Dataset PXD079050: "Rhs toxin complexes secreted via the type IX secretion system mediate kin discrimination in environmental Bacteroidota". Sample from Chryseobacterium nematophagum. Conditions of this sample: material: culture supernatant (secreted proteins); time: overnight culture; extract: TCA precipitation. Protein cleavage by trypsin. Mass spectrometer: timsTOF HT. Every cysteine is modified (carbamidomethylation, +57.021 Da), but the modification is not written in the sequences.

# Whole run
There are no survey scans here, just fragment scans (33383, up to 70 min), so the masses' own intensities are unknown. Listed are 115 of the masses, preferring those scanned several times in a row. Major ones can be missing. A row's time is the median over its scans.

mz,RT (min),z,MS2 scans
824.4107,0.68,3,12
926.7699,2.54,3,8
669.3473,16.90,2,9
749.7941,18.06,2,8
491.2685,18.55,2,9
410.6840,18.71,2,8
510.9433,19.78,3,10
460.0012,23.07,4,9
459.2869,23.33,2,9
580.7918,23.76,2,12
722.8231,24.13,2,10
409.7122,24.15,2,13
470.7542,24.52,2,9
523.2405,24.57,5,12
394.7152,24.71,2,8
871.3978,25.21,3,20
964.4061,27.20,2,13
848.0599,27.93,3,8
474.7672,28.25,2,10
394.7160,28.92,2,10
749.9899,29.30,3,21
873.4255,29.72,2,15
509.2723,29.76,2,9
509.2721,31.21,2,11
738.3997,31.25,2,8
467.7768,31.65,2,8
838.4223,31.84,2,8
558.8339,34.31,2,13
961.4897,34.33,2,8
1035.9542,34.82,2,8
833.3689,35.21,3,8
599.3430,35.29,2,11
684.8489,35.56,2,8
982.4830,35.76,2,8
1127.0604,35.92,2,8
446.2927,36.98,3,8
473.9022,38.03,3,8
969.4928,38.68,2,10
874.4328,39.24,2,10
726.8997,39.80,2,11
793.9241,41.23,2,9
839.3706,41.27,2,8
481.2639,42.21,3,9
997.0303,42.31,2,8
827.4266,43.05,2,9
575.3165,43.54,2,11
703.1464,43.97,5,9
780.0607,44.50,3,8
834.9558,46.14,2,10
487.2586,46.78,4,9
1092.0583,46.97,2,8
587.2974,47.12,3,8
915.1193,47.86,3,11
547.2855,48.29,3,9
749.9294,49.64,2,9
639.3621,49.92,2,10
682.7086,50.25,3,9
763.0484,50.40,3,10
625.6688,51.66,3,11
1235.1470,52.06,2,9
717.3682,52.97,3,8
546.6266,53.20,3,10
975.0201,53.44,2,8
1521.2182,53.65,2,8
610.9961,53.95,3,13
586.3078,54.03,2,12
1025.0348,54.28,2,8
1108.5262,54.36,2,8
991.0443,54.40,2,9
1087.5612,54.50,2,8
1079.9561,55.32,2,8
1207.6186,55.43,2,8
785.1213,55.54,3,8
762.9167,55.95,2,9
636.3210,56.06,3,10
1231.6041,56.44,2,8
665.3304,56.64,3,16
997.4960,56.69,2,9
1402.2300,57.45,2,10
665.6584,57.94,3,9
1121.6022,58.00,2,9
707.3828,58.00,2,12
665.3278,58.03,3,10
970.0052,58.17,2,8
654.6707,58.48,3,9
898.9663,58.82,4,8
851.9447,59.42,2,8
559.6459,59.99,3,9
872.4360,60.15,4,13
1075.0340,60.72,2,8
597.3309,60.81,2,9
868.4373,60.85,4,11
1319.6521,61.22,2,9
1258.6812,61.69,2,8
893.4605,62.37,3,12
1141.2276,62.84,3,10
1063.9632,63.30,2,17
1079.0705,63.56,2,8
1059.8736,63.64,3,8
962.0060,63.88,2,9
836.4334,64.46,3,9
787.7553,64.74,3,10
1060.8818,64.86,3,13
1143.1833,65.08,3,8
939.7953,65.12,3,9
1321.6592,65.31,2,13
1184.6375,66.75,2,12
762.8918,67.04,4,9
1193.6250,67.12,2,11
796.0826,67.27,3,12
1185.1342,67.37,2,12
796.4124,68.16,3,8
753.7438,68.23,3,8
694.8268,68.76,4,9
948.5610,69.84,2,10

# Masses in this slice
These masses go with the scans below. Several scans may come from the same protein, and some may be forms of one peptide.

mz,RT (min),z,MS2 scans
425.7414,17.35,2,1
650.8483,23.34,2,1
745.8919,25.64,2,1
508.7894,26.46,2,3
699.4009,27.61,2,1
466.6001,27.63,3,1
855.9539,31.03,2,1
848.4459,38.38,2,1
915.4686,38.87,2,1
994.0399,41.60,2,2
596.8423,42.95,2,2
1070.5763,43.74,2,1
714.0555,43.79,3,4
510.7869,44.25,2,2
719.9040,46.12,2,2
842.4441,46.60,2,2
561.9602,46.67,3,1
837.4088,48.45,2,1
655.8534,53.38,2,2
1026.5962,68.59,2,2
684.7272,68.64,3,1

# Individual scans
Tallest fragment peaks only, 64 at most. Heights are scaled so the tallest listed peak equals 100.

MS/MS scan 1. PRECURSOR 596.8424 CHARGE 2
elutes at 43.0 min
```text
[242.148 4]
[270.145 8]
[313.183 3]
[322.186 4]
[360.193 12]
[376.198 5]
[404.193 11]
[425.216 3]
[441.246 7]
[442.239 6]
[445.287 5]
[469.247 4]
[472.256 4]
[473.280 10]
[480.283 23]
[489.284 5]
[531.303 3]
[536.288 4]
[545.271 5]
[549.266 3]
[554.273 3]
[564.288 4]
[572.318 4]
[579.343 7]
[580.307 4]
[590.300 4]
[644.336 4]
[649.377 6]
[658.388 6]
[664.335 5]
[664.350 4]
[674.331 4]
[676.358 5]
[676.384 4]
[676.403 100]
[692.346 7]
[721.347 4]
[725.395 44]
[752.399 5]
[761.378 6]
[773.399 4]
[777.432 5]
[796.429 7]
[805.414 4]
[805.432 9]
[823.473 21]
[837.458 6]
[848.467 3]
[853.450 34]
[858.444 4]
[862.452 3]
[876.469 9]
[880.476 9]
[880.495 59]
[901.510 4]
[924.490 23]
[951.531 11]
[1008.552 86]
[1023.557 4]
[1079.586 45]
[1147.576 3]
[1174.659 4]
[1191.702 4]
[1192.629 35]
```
Annotated peaks: 480.283: y4, 579.343: y5 +V, 676.403: y6 +P, 823.473: y7 +F, 880.495: y8 +G, 951.531: y9 +A, 1008.552: y10 +G, 1079.586: y11 +A, 242.148: b3 +IAG, 313.183: b4 +A, 876.469: b9, 858.444: b9-H2O, 848.467: a9, 360.193: internal PVY
Peptide candidates: {"IAGAGFPVYLGK": 0.99}

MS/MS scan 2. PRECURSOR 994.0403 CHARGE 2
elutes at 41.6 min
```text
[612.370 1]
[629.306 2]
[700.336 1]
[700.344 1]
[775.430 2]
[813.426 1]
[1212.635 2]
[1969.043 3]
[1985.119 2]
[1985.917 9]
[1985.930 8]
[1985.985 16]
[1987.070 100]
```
Annotated peaks: 629.306: y4, 700.344: y5 +A, 813.426: y6 +L, 1212.635: y10, 612.370: b5, 775.430: b6 +Y, 1987.070: p
Peptide candidates: {"IKEIQYTNLALAQYYR": 0.90}

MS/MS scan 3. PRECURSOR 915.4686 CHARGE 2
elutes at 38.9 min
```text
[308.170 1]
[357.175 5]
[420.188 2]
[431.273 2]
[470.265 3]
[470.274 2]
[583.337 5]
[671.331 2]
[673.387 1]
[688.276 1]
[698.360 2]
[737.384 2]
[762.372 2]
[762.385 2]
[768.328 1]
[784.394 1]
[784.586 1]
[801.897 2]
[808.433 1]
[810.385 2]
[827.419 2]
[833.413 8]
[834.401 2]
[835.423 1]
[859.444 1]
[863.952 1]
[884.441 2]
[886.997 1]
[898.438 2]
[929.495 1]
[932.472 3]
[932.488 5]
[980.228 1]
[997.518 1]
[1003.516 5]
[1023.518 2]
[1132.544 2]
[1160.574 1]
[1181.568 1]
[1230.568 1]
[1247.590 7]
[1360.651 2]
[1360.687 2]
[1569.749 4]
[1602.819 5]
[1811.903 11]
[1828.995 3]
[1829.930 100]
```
Annotated peaks: 431.273: y3 +QRK, 762.372: y6 +TDD, 833.413: y7 +A, 932.472: y8 +V, 1003.516: y9 +A, 1132.544: y10 +E, 1247.590: y11 +D, 1360.687: y12 +I, 737.384: y13^2+ +L, 1602.819: y14 +E, 801.897: y14^2+, 357.175: b3 +NLE, 470.265: b4 +L, 583.337: b5 +I, 698.360: b6 +D, 827.419: b7 +E, 898.438: b8 +A, 997.518: b9 +V, 1230.568: y11-NH3, 810.385: b7-NH3, 1829.930: p
Peptide candidates: {"NLELIDEAVATDDQRK": 0.99}

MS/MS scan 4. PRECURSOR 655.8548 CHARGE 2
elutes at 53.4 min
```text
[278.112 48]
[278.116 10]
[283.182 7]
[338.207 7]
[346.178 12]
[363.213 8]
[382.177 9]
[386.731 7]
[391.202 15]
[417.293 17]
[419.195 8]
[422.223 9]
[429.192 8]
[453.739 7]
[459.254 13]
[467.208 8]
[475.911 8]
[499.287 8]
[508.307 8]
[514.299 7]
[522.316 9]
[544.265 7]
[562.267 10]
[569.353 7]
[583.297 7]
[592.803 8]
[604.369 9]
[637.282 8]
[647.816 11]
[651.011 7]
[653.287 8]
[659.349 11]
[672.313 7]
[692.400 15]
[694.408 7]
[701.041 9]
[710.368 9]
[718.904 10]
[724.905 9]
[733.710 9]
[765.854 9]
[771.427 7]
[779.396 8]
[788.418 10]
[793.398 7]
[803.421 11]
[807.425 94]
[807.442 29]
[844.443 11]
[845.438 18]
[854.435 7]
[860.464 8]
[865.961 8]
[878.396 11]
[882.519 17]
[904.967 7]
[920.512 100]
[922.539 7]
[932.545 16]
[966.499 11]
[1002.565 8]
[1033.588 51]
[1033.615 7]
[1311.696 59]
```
Annotated peaks: 692.400: y6, 807.425: y7 +D, 920.512: y8 +I, 1033.588: y9 +L, 278.112: b2 +YN, 391.202: b3 +L, 878.396: b7-NH3
Peptide candidates: {"YNLIDFELGVK": 0.90}

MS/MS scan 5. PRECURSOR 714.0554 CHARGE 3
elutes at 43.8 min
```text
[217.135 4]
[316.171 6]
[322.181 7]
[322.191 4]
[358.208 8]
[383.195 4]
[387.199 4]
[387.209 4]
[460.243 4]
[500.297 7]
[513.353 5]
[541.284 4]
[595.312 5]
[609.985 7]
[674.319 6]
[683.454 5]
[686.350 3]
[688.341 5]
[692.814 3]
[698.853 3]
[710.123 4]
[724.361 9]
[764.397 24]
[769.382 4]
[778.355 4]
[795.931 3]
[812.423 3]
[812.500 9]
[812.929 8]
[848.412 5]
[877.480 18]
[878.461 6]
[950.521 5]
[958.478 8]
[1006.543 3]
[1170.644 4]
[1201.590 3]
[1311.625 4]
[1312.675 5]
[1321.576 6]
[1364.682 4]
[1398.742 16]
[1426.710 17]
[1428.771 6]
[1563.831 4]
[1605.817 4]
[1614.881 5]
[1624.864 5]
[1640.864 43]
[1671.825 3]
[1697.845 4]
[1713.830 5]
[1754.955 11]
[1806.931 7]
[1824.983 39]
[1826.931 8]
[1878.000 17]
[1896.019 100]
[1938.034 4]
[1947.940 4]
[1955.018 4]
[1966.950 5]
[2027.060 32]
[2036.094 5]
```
Annotated peaks: 513.353: y4, 683.454: y6 +GI, 812.500: y7 +E, 1170.644: y10 +QTE, 1398.742: y12 +NN, 764.397: y13^2+ +E, 1640.864: y14 +L, 877.480: y15^2+ +L, 1824.983: y16 +A, 1896.019: y17 +A, 2027.060: y18 +M, 316.171: b3 +IMA, 387.209: b4 +A, 500.297: b5 +L, 812.423: y14-NH3^2+, 1878.000: y17-H2O, 1311.625: b12-NH3, 217.135: a2
Peptide candidates: {"IMAALLENNQTEEGIRLPK": 0.99}

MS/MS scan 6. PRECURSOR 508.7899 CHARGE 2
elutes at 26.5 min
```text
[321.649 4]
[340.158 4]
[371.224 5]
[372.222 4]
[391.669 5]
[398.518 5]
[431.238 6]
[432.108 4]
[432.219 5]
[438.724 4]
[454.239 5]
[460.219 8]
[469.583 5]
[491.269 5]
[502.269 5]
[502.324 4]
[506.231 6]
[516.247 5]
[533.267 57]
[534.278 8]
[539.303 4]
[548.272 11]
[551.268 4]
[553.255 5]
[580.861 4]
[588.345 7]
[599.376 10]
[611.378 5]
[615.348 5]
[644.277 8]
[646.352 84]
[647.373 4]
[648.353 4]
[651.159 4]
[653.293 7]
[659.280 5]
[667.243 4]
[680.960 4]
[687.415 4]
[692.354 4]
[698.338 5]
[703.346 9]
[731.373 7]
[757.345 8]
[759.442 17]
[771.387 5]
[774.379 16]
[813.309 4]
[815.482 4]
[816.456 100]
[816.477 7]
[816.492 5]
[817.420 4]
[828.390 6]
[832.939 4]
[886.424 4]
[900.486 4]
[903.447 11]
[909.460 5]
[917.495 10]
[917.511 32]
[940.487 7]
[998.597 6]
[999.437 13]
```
Annotated peaks: no assignments
Peptide candidates: unidentified

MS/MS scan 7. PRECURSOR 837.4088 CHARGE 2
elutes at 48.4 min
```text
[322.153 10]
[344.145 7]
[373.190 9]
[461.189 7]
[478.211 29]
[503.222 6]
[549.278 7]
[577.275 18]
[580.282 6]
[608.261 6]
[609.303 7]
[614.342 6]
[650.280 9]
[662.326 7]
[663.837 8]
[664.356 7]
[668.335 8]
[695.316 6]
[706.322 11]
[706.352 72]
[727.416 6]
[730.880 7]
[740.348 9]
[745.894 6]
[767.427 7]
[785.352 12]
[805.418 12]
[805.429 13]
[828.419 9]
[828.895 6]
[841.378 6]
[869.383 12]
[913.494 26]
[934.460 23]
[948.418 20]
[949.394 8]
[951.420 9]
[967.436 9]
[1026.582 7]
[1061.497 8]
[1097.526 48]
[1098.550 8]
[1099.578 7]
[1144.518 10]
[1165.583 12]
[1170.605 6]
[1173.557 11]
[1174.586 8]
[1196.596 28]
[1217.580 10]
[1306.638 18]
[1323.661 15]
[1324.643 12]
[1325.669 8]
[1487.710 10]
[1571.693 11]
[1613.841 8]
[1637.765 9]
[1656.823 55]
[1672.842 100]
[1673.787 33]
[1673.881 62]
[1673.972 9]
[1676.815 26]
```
Annotated peaks: 609.303: y5, 706.352: y6 +P, 805.418: y7 +V, 934.460: y8 +E, 1097.526: y9 +Y, 1196.596: y10 +V, 1324.643: y11 +Q, 1487.710: y12 +Y, 478.211: b3 +WYQ, 577.275: b4 +V, 740.348: b5 +Y, 869.383: b6 +E, 1306.638: y11-H2O, 461.189: b3-NH3, 951.420: b7-NH3, 322.153: a2, 549.278: a4, 828.895: p-NH3^2+, 1673.787: p
Peptide candidates: {"WYQVYEVPFTDAR": 0.99}

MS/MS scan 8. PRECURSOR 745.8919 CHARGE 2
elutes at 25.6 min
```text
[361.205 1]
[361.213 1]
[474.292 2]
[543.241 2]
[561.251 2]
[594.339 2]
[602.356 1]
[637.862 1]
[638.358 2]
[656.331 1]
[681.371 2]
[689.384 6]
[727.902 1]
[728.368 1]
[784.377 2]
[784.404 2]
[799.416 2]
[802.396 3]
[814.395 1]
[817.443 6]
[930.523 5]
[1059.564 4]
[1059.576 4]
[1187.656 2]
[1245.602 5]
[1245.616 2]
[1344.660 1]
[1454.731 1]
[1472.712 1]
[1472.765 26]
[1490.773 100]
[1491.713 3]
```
Annotated peaks: 361.205: y3 +DVK, 474.292: y4 +L, 602.356: y5 +Q, 689.384: y6 +S, 817.443: y7 +Q, 930.523: y8 +L, 1059.564: y9 +E, 1187.656: y10 +K, 594.339: y10^2+, 637.862: y11^2+ +S, 681.371: y12^2+ +S, 561.251: b5, 802.396: b7 +LQ, 1245.602: b11, 1344.660: b12 +V, 799.416: y7-H2O, 543.241: b5-H2O, 656.331: b6-H2O, 784.377: b7-H2O, 1490.773: p, 638.358: y11^2+ isotope
Peptide candidates: {"ESSKELQSQLDVK": 0.99}

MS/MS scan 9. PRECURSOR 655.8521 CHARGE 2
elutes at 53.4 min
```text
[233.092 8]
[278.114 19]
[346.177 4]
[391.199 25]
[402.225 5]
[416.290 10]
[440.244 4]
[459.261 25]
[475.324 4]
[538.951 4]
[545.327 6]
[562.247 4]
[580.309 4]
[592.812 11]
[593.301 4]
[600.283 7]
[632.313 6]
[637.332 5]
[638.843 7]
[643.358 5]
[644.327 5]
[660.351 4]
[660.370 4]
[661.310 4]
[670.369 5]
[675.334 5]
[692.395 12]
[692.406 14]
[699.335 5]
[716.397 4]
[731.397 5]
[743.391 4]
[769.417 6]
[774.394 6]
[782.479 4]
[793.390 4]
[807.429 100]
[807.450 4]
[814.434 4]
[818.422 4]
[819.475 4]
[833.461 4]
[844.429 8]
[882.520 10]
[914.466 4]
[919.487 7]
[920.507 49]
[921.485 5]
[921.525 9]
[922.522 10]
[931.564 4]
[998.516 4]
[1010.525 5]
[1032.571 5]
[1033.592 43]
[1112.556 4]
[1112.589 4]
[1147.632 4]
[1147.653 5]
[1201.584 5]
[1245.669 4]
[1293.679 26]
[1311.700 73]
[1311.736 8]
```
Same precursor as scan 4 and at about the same time. Shared peaks include that scan's b2, b3, y6, y7, y8 and y9.
Annotated peaks: 416.290: y4, 545.327: y5 +E, 692.395: y6 +F, 807.429: y7 +D, 920.507: y8 +I, 1033.592: y9 +L, 1147.632: y10 +N, 278.114: b2 +YN, 391.199: b3 +L
Peptide candidates: {"YNLIDFELGVK": 0.99}

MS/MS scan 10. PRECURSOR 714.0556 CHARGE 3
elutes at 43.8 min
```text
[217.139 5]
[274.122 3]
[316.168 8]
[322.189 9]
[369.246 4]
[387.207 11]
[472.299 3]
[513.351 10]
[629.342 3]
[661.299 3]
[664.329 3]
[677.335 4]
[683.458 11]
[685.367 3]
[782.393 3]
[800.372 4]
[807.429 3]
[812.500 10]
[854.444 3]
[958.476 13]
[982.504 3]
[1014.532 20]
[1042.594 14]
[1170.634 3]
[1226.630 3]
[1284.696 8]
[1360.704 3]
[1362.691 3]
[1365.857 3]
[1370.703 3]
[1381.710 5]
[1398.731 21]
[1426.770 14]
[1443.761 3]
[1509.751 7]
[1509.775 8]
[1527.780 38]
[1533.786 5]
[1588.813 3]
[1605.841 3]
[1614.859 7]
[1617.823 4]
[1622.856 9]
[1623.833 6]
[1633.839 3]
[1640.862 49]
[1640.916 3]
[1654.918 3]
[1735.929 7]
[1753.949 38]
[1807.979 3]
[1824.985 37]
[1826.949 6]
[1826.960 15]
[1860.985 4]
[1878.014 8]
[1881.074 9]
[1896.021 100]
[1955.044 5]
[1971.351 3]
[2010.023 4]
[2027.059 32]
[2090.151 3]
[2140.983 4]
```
Same precursor as scan 5 and at about the same time. Shared peaks include that scan's y4, y6, y7, y12, y14, y16, y17 and y18.
Annotated peaks: 513.351: y4, 683.458: y6 +GI, 812.500: y7 +E, 1042.594: y9 +TE, 1284.696: y11 +NQ, 1398.731: y12 +N, 1527.780: y13 +E, 1640.862: y14 +L, 1753.949: y15 +L, 1824.985: y16 +A, 1896.021: y17 +A, 2027.059: y18 +M, 316.168: b3 +IMA, 387.207: b4 +A, 1381.710: y12-NH3, 1509.775: y13-H2O, 1622.856: y14-H2O, 1623.833: y14-NH3, 1735.929: y15-H2O, 1878.014: y17-H2O, 2010.023: y18-NH3, 217.139: a2, 274.122: internal MAA
Peptide candidates: {"IMAALLENNQTEEGIRLPK": 0.99}

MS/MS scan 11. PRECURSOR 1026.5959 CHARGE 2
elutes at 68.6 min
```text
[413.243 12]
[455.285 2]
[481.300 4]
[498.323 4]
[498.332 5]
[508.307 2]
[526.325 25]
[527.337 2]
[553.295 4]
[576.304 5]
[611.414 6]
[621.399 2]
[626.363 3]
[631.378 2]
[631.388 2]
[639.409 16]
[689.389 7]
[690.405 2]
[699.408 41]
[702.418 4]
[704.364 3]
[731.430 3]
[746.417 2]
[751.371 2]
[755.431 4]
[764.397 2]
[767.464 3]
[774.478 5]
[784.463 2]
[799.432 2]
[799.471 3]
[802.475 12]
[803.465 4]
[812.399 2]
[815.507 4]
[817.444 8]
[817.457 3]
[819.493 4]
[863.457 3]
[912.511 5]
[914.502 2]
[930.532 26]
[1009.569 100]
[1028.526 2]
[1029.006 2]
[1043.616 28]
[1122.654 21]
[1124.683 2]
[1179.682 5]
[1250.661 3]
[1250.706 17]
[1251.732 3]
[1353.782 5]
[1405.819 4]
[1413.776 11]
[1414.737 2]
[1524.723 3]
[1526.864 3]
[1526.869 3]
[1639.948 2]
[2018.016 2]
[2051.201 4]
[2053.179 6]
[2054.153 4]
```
Annotated peaks: 699.408: y6, 912.511: y8 +NV, 1009.569: y9 +P, 1122.654: y10 +I, 1250.706: y11 +Q, 1413.776: y12 +Y, 1526.864: y13 +L, 1639.948: y14 +I, 413.243: b4, 526.325: b5 +I, 639.409: b6 +L, 802.475: b7 +Y, 930.532: b8 +Q, 1043.616: b9 +I, 1353.782: b12 +PNV, 621.399: b6-H2O, 784.463: b7-H2O, 498.332: a5, 611.414: a6, 774.478: a7, 455.285: internal LLDI
Peptide candidates: {"ALLDILYQIPNVPNELVK": 0.90}

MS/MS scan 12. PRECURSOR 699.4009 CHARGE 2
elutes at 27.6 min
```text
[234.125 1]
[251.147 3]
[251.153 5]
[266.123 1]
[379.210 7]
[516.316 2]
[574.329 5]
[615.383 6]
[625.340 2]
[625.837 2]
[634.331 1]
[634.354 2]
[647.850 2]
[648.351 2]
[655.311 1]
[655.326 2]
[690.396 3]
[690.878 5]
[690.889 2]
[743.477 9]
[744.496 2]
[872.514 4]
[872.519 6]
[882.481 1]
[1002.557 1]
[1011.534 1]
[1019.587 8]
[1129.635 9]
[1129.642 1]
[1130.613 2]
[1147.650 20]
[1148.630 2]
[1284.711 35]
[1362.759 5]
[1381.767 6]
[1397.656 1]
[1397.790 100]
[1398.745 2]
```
Annotated peaks: 516.316: y4, 615.383: y5 +V, 743.477: y6 +K, 872.519: y7 +E, 1019.587: y8 +F, 1147.650: y9 +Q, 574.329: y9^2+, 1284.711: y10 +H, 251.153: b2 +LH, 379.210: b3 +Q, 655.326: b5 +FE, 882.481: b7 +KV, 1011.534: b8 +E, 1002.557: y8-NH3, 1129.635: y9-H2O, 1130.613: y9-NH3, 634.354: y10-NH3^2+, 690.396: p-H2O^2+, 690.889: p-NH3^2+, 1397.790: p, 266.123: internal HQ
Peptide candidates: {"LHQFEKVEIVR": 0.99}

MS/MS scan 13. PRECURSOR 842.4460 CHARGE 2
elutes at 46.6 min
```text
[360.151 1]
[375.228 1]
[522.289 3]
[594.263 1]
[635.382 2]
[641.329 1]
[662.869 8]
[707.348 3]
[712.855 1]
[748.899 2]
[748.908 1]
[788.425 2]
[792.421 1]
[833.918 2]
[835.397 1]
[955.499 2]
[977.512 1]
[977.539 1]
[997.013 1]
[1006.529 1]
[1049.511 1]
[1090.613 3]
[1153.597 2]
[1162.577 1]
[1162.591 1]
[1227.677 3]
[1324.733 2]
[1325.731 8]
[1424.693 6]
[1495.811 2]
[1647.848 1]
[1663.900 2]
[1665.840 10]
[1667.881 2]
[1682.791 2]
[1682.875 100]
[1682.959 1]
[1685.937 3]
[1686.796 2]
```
Annotated peaks: 375.228: y3 +DLK, 522.289: y4 +F, 635.382: y5 +I, 977.539: y8 +DNL, 1090.613: y9 +I, 1227.677: y10 +H, 1324.733: y11 +P, 662.869: y11^2+, 1495.811: y13 +GN, 360.151: b4, 594.263: b6 +PH, 707.348: b7 +I, 1049.511: b10 +DNL, 1162.591: b11 +I, 1424.693: b13 +FD, 712.855: b13^2+, 833.918: p-NH3^2+
Peptide candidates: {"STGNPHIDNLIFDLK": 0.99}

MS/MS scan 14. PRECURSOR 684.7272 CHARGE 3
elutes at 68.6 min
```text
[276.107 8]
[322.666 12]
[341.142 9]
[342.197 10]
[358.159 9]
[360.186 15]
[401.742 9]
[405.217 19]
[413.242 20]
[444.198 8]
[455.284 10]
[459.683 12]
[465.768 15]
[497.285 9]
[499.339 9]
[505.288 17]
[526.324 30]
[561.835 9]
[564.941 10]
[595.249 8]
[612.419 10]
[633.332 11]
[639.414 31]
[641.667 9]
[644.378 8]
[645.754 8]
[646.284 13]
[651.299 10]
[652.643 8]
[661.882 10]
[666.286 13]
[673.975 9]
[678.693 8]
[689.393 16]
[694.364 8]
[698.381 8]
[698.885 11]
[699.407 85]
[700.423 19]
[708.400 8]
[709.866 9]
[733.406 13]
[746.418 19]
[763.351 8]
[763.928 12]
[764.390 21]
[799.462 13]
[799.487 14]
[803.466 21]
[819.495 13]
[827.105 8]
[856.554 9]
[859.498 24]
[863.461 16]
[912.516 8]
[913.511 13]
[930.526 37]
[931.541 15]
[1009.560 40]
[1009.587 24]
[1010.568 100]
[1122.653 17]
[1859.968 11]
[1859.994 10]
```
The same neutral mass as scan 11, in a different charge state and at about the same time. Shared peaks include scan 11's b4, b5, b6, b8, y6, y8, y9 and y10.
Annotated peaks: 699.407: y6, 912.516: y8 +NV, 1009.560: y9 +P, 505.288: y9^2+, 1122.653: y10 +I, 561.835: y10^2+, 763.928: y13^2+ +LYQ, 413.242: b4, 526.324: b5 +I, 639.414: b6 +L, 930.526: b8 +YQ, 698.381: y12-H2O^2+, 698.885: y12-NH3^2+, 913.511: b8-NH3, 405.217: internal LYQ, 455.284: internal LLDI
Peptide candidates: {"ALLDILYQIPNVPNELVK": 0.90}

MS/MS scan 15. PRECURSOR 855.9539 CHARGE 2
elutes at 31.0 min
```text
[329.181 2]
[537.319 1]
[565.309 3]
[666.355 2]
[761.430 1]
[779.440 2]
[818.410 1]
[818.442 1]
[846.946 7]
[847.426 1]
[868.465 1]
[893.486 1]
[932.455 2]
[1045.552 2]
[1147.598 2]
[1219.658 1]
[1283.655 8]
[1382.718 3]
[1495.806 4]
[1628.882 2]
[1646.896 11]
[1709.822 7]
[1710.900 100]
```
Annotated peaks: 818.410: y8, 932.455: y9 +N, 1045.552: y10 +L, 1283.655: y12 +HT, 1382.718: y13 +V, 1495.806: y14 +L, 329.181: b3 +SQL, 565.309: b5 +VH, 666.355: b6 +T, 779.440: b7 +L, 893.486: b8 +N, 868.465: y9-CH4SO, 1219.658: y12-CH4SO, 761.430: b7-H2O, 846.946: p-H2O^2+, 847.426: p-NH3^2+, 1710.900: p
Peptide candidates: {"SQLVHTLNGSAM(+15.99)ALPR": 0.90}

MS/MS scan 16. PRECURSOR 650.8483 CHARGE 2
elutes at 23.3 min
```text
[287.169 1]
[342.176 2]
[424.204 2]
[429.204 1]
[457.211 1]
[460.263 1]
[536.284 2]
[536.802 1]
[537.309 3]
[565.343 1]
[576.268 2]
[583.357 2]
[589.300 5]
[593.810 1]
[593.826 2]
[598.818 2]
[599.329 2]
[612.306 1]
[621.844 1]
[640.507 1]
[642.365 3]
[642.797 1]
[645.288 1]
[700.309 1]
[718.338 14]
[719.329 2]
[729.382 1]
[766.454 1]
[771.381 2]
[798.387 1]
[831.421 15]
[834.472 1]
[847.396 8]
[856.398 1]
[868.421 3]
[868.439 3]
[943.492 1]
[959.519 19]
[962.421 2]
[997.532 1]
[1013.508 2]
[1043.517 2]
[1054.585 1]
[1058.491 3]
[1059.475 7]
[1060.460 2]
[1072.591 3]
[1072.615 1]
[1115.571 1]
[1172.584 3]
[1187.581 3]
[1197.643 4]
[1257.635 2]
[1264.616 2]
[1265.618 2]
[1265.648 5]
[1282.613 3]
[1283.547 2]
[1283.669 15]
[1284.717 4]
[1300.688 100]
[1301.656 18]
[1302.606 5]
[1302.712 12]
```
Annotated peaks: 589.300: y5, 718.338: y6 +E, 831.421: y7 +L, 959.519: y8 +K, 1072.591: y9 +I, 536.802: y9^2+, 593.826: y10^2+ +N, 342.176: b3 +NNI, 583.357: b5 +KL, 997.532: b9, 1054.585: y9-H2O, 565.343: b5-H2O, 1300.688: p
Peptide candidates: {"NNIKLEEGVER": 0.99}

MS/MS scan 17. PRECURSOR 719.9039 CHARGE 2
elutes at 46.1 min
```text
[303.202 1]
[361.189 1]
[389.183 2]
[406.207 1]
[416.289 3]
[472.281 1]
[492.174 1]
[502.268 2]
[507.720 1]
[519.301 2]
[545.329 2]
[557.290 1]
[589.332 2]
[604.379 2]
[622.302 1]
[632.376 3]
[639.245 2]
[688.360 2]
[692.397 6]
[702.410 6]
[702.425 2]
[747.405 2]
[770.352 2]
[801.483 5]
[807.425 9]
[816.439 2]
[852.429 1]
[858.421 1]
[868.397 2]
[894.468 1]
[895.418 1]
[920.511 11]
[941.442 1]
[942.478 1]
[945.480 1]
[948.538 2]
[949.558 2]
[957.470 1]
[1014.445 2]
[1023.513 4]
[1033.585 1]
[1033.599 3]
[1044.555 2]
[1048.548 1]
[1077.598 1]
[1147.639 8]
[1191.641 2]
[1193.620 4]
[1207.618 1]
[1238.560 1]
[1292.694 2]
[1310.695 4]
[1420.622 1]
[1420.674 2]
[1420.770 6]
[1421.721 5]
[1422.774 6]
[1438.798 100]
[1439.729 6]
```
Against scan 4, the neutral mass is about 128.10 Da heavier. Shared peaks include scan 4's y6, y7, y8 and y9. Shifted by that mass: scan 4's b2 to 406.207 (b3 here), b3 to 519.301 (b4 here).
Annotated peaks: 303.202: y3 +GVK, 416.289: y4 +L, 545.329: y5 +E, 692.397: y6 +F, 807.425: y7 +D, 920.511: y8 +I, 1033.599: y9 +L, 1147.639: y10 +N, 1310.695: y11 +Y, 406.207: b3 +KYN, 519.301: b4 +L, 632.376: b5 +I, 747.405: b6 +D, 894.468: b7 +F, 1023.513: b8 +E, 1193.620: b10 +LG, 1292.694: b11 +V, 389.183: b3-NH3, 502.268: b4-NH3, 604.379: a5, 1438.798: p
Peptide candidates: {"KYNLIDFELGVK": 0.99}

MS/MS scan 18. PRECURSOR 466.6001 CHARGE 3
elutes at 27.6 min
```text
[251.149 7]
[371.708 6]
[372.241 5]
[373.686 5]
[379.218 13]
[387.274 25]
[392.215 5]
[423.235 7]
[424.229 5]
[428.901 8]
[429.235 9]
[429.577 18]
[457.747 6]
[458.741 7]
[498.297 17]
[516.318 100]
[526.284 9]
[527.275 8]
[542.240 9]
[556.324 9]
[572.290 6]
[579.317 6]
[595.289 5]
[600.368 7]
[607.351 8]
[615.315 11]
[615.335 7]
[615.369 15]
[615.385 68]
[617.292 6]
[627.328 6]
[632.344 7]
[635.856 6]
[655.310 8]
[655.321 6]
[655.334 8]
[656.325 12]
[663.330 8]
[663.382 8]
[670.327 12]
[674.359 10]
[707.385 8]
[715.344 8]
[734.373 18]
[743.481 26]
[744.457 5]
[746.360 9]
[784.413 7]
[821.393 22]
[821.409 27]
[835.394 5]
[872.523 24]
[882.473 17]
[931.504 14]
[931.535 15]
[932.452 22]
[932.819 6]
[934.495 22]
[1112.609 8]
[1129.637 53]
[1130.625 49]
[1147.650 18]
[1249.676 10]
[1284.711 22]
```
The same neutral mass as scan 12, in a different charge state and at about the same time. Shared peaks include that scan's b5, b7, y4, y5, y6, y7, y9 and y10.
Annotated peaks: 387.274: y3 +IVR, 516.318: y4 +E, 615.385: y5 +V, 743.481: y6 +K, 372.241: y6^2+, 872.523: y7 +E, 1147.650: y9 +QF, 1284.711: y10 +H, 251.149: b2 +LH, 526.284: b4 +QF, 655.321: b5 +E, 392.215: b6^2+ +K, 882.473: b7 +V, 498.297: y4-H2O, 1129.637: y9-H2O, 1130.625: y9-NH3, 627.328: a5, 542.240: internal HQFE
Peptide candidates: {"LHQFEKVEIVR": 0.99}

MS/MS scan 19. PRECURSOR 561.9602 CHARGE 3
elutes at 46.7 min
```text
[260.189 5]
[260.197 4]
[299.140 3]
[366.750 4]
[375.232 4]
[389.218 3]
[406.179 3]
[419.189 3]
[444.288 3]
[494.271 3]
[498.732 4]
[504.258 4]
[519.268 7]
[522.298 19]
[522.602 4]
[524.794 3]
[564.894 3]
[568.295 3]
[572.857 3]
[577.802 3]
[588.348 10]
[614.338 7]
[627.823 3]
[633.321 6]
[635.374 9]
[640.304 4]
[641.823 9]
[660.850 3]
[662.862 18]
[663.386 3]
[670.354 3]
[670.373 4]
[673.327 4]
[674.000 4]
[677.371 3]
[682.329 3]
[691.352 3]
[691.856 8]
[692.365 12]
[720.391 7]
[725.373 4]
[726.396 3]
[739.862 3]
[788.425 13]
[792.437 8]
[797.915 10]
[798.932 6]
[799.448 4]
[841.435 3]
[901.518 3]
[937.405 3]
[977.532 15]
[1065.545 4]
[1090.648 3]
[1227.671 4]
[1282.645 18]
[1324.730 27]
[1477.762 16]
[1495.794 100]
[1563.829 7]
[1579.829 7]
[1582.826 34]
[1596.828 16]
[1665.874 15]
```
Same neutral mass as scan 13, at another charge and at about the same time. Recurring here: that scan's y4, y5, y8, y10, y11, y11^2+ and y13.
Annotated peaks: 260.197: y2 +LK, 522.298: y4 +FD, 635.374: y5 +I, 977.532: y8 +DNL, 1227.671: y10 +HI, 614.338: y10^2+, 1324.730: y11 +P, 662.862: y11^2+, 1495.794: y13 +GN, 1596.828: y14 +T, 798.932: y14^2+, 1477.762: y13-H2O, 1579.829: y14-NH3
Peptide candidates: {"STGNPHIDNLIFDLK": 0.99}

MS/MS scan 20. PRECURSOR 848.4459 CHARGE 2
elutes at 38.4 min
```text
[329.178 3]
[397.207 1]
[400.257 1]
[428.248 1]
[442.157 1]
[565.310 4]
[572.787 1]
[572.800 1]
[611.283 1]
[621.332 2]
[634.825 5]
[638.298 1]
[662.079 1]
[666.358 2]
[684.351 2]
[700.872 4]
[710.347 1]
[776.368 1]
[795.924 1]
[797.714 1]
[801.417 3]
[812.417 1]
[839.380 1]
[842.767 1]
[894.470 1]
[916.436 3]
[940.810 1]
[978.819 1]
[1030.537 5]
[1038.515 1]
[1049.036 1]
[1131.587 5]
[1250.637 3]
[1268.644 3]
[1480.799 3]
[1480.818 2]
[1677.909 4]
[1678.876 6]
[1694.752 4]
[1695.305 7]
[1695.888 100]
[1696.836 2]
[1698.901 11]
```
Against scan 15, the neutral mass is about 15.02 Da lighter. Recurring here: scan 15's b3, b5 and b6. Moved by the same mass: that scan's y10 to 1030.537, y12 to 1268.644, y14 to 1480.799.
Annotated peaks: 1030.537: y10, 1131.587: y11 +T, 1268.644: y12 +H, 634.825: y12^2+, 684.351: y13^2+ +V, 1480.799: y14 +L, 329.178: b3 +SQL, 428.248: b4 +V, 565.310: b5 +H, 666.358: b6 +T, 894.470: b8 +LN(+0.98), 1038.515: b10 +GS, 1250.637: y12-H2O, 795.924: y15-H2O^2+, 400.257: a4, 1695.888: p
Peptide candidates: {"SQLVHTLN(+0.98)GSAMALPR": 0.85}

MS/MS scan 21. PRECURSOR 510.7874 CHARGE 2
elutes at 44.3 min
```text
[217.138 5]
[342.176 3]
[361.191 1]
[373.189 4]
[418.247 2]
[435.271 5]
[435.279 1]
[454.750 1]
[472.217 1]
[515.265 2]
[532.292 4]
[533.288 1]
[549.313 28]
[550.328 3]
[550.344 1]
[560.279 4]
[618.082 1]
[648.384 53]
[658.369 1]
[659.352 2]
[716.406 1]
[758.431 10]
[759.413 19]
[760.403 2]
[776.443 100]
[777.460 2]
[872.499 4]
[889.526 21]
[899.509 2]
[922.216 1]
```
Annotated peaks: 435.271: y3 +FLR, 549.313: y4 +N, 648.384: y5 +V, 776.443: y6 +Q, 889.526: y7 +L, 373.189: b3 +MLQ, 418.247: y3-NH3, 532.292: y4-NH3, 759.413: y6-NH3, 872.499: y7-NH3, 217.138: a2, 342.176: internal QVN
Peptide candidates: {"MLQVNFLR": 0.99}

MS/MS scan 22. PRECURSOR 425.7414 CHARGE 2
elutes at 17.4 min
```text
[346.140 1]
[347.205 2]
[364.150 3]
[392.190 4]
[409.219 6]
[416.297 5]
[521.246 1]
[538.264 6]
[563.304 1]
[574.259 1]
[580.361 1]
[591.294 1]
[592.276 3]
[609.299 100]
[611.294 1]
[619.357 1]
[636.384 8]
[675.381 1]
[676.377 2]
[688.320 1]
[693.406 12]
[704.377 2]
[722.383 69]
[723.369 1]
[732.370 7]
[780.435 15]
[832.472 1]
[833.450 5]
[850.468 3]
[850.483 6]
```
Annotated peaks: 409.219: y3 +YAR, 538.264: y4 +E, 609.299: y5 +A, 722.383: y6 +I, 676.377: b6, 392.190: y3-NH3, 591.294: y5-H2O, 592.276: y5-NH3, 704.377: y6-H2O, 850.483: p, 346.140: internal AEY-H2O, 364.150: internal AEY
Peptide candidates: {"KIAEYAR": 0.90}

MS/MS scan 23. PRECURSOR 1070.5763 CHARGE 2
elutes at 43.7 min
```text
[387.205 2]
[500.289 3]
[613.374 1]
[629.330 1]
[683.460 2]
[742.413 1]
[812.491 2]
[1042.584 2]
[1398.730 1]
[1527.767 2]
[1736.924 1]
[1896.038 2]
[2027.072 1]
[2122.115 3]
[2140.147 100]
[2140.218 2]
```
The same neutral mass as scan 5, in a different charge state and at about the same time. Shared peaks include scan 5's b4, b5, y6, y7, y12, y17 and y18.
Annotated peaks: 683.460: y6, 812.491: y7 +E, 1042.584: y9 +TE, 1398.730: y12 +NNQ, 1527.767: y13 +E, 1896.038: y17, 2027.072: y18 +M, 387.205: b4, 500.289: b5 +L, 613.374: b6 +L, 742.413: b7 +E, 1736.924: y15-NH3, 2140.147: p
Peptide candidates: {"IMAALLENNQTEEGIRLPK": 0.99}

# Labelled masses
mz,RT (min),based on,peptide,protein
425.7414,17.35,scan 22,KIAEYAR,Serine--tRNA ligase (A0A3M7LEJ3)
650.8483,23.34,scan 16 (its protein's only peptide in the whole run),NNIKLEEGVER,Uncharacterized protein (A0A3M7THR8) (rests on one peptide)
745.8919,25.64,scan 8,ESSKELQSQLDVK,Serine--tRNA ligase (A0A3M7LEJ3)
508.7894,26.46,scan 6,unassigned,-
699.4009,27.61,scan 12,LHQFEKVEIVR,Serine--tRNA ligase (A0A3M7LEJ3)
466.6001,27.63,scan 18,LHQFEKVEIVR,Serine--tRNA ligase (A0A3M7LEJ3)
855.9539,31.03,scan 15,SQLVHTLNGSAM(+15.99)ALPR,Serine--tRNA ligase (A0A3M7LEJ3)
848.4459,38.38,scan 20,SQLVHTLN(+0.98)GSAMALPR,Serine--tRNA ligase (A0A3M7LEJ3)
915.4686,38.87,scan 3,NLELIDEAVATDDQRK,Serine--tRNA ligase (A0A3M7LEJ3)
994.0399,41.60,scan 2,IKEIQYTNLALAQYYR,Uncharacterized protein (A0A3M7LB91)
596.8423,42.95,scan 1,IAGAGFPVYLGK,Serine--tRNA ligase (A0A3M7LEJ3)
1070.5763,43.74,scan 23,IMAALLENNQTEEGIRLPK,Serine--tRNA ligase (A0A3M7LEJ3)
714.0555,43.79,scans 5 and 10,IMAALLENNQTEEGIRLPK,Serine--tRNA ligase (A0A3M7LEJ3)
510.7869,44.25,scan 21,MLQVNFLR,Serine--tRNA ligase (A0A3M7LEJ3)
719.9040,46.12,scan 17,KYNLIDFELGVK,Serine--tRNA ligase (A0A3M7LEJ3)
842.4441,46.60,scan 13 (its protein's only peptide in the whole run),STGNPHIDNLIFDLK,Uncharacterized protein (A0A3M7L7J8) (rests on one peptide)
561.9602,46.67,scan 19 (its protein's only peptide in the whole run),STGNPHIDNLIFDLK,Uncharacterized protein (A0A3M7L7J8) (rests on one peptide)
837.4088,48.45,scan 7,WYQVYEVPFTDAR,Uncharacterized protein (A0A3M7LB91)
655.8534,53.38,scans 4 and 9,YNLIDFELGVK,Serine--tRNA ligase (A0A3M7LEJ3)
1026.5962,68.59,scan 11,ALLDILYQIPNVPNELVK,Serine--tRNA ligase (A0A3M7LEJ3)
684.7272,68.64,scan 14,ALLDILYQIPNVPNELVK,Serine--tRNA ligase (A0A3M7LEJ3)

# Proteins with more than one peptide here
- Scans 1, 3, 4, 5, 8, 9, 10, 11, 12, 14, 15, 17, 18, 20, 21, 22 and 23: 11 peptides of Serine--tRNA ligase (D1632_01045, A0A3M7LEJ3). These scans cover residues 1-8, 25-40, 84-96, 99-116, 149-172, 280-290 and 376-417 of its 423 residues.
- Scans 2 and 7: 2 peptides of Uncharacterized protein (D1632_14140, A0A3M7LB91). These scans cover residues 4-32 of its 277 residues.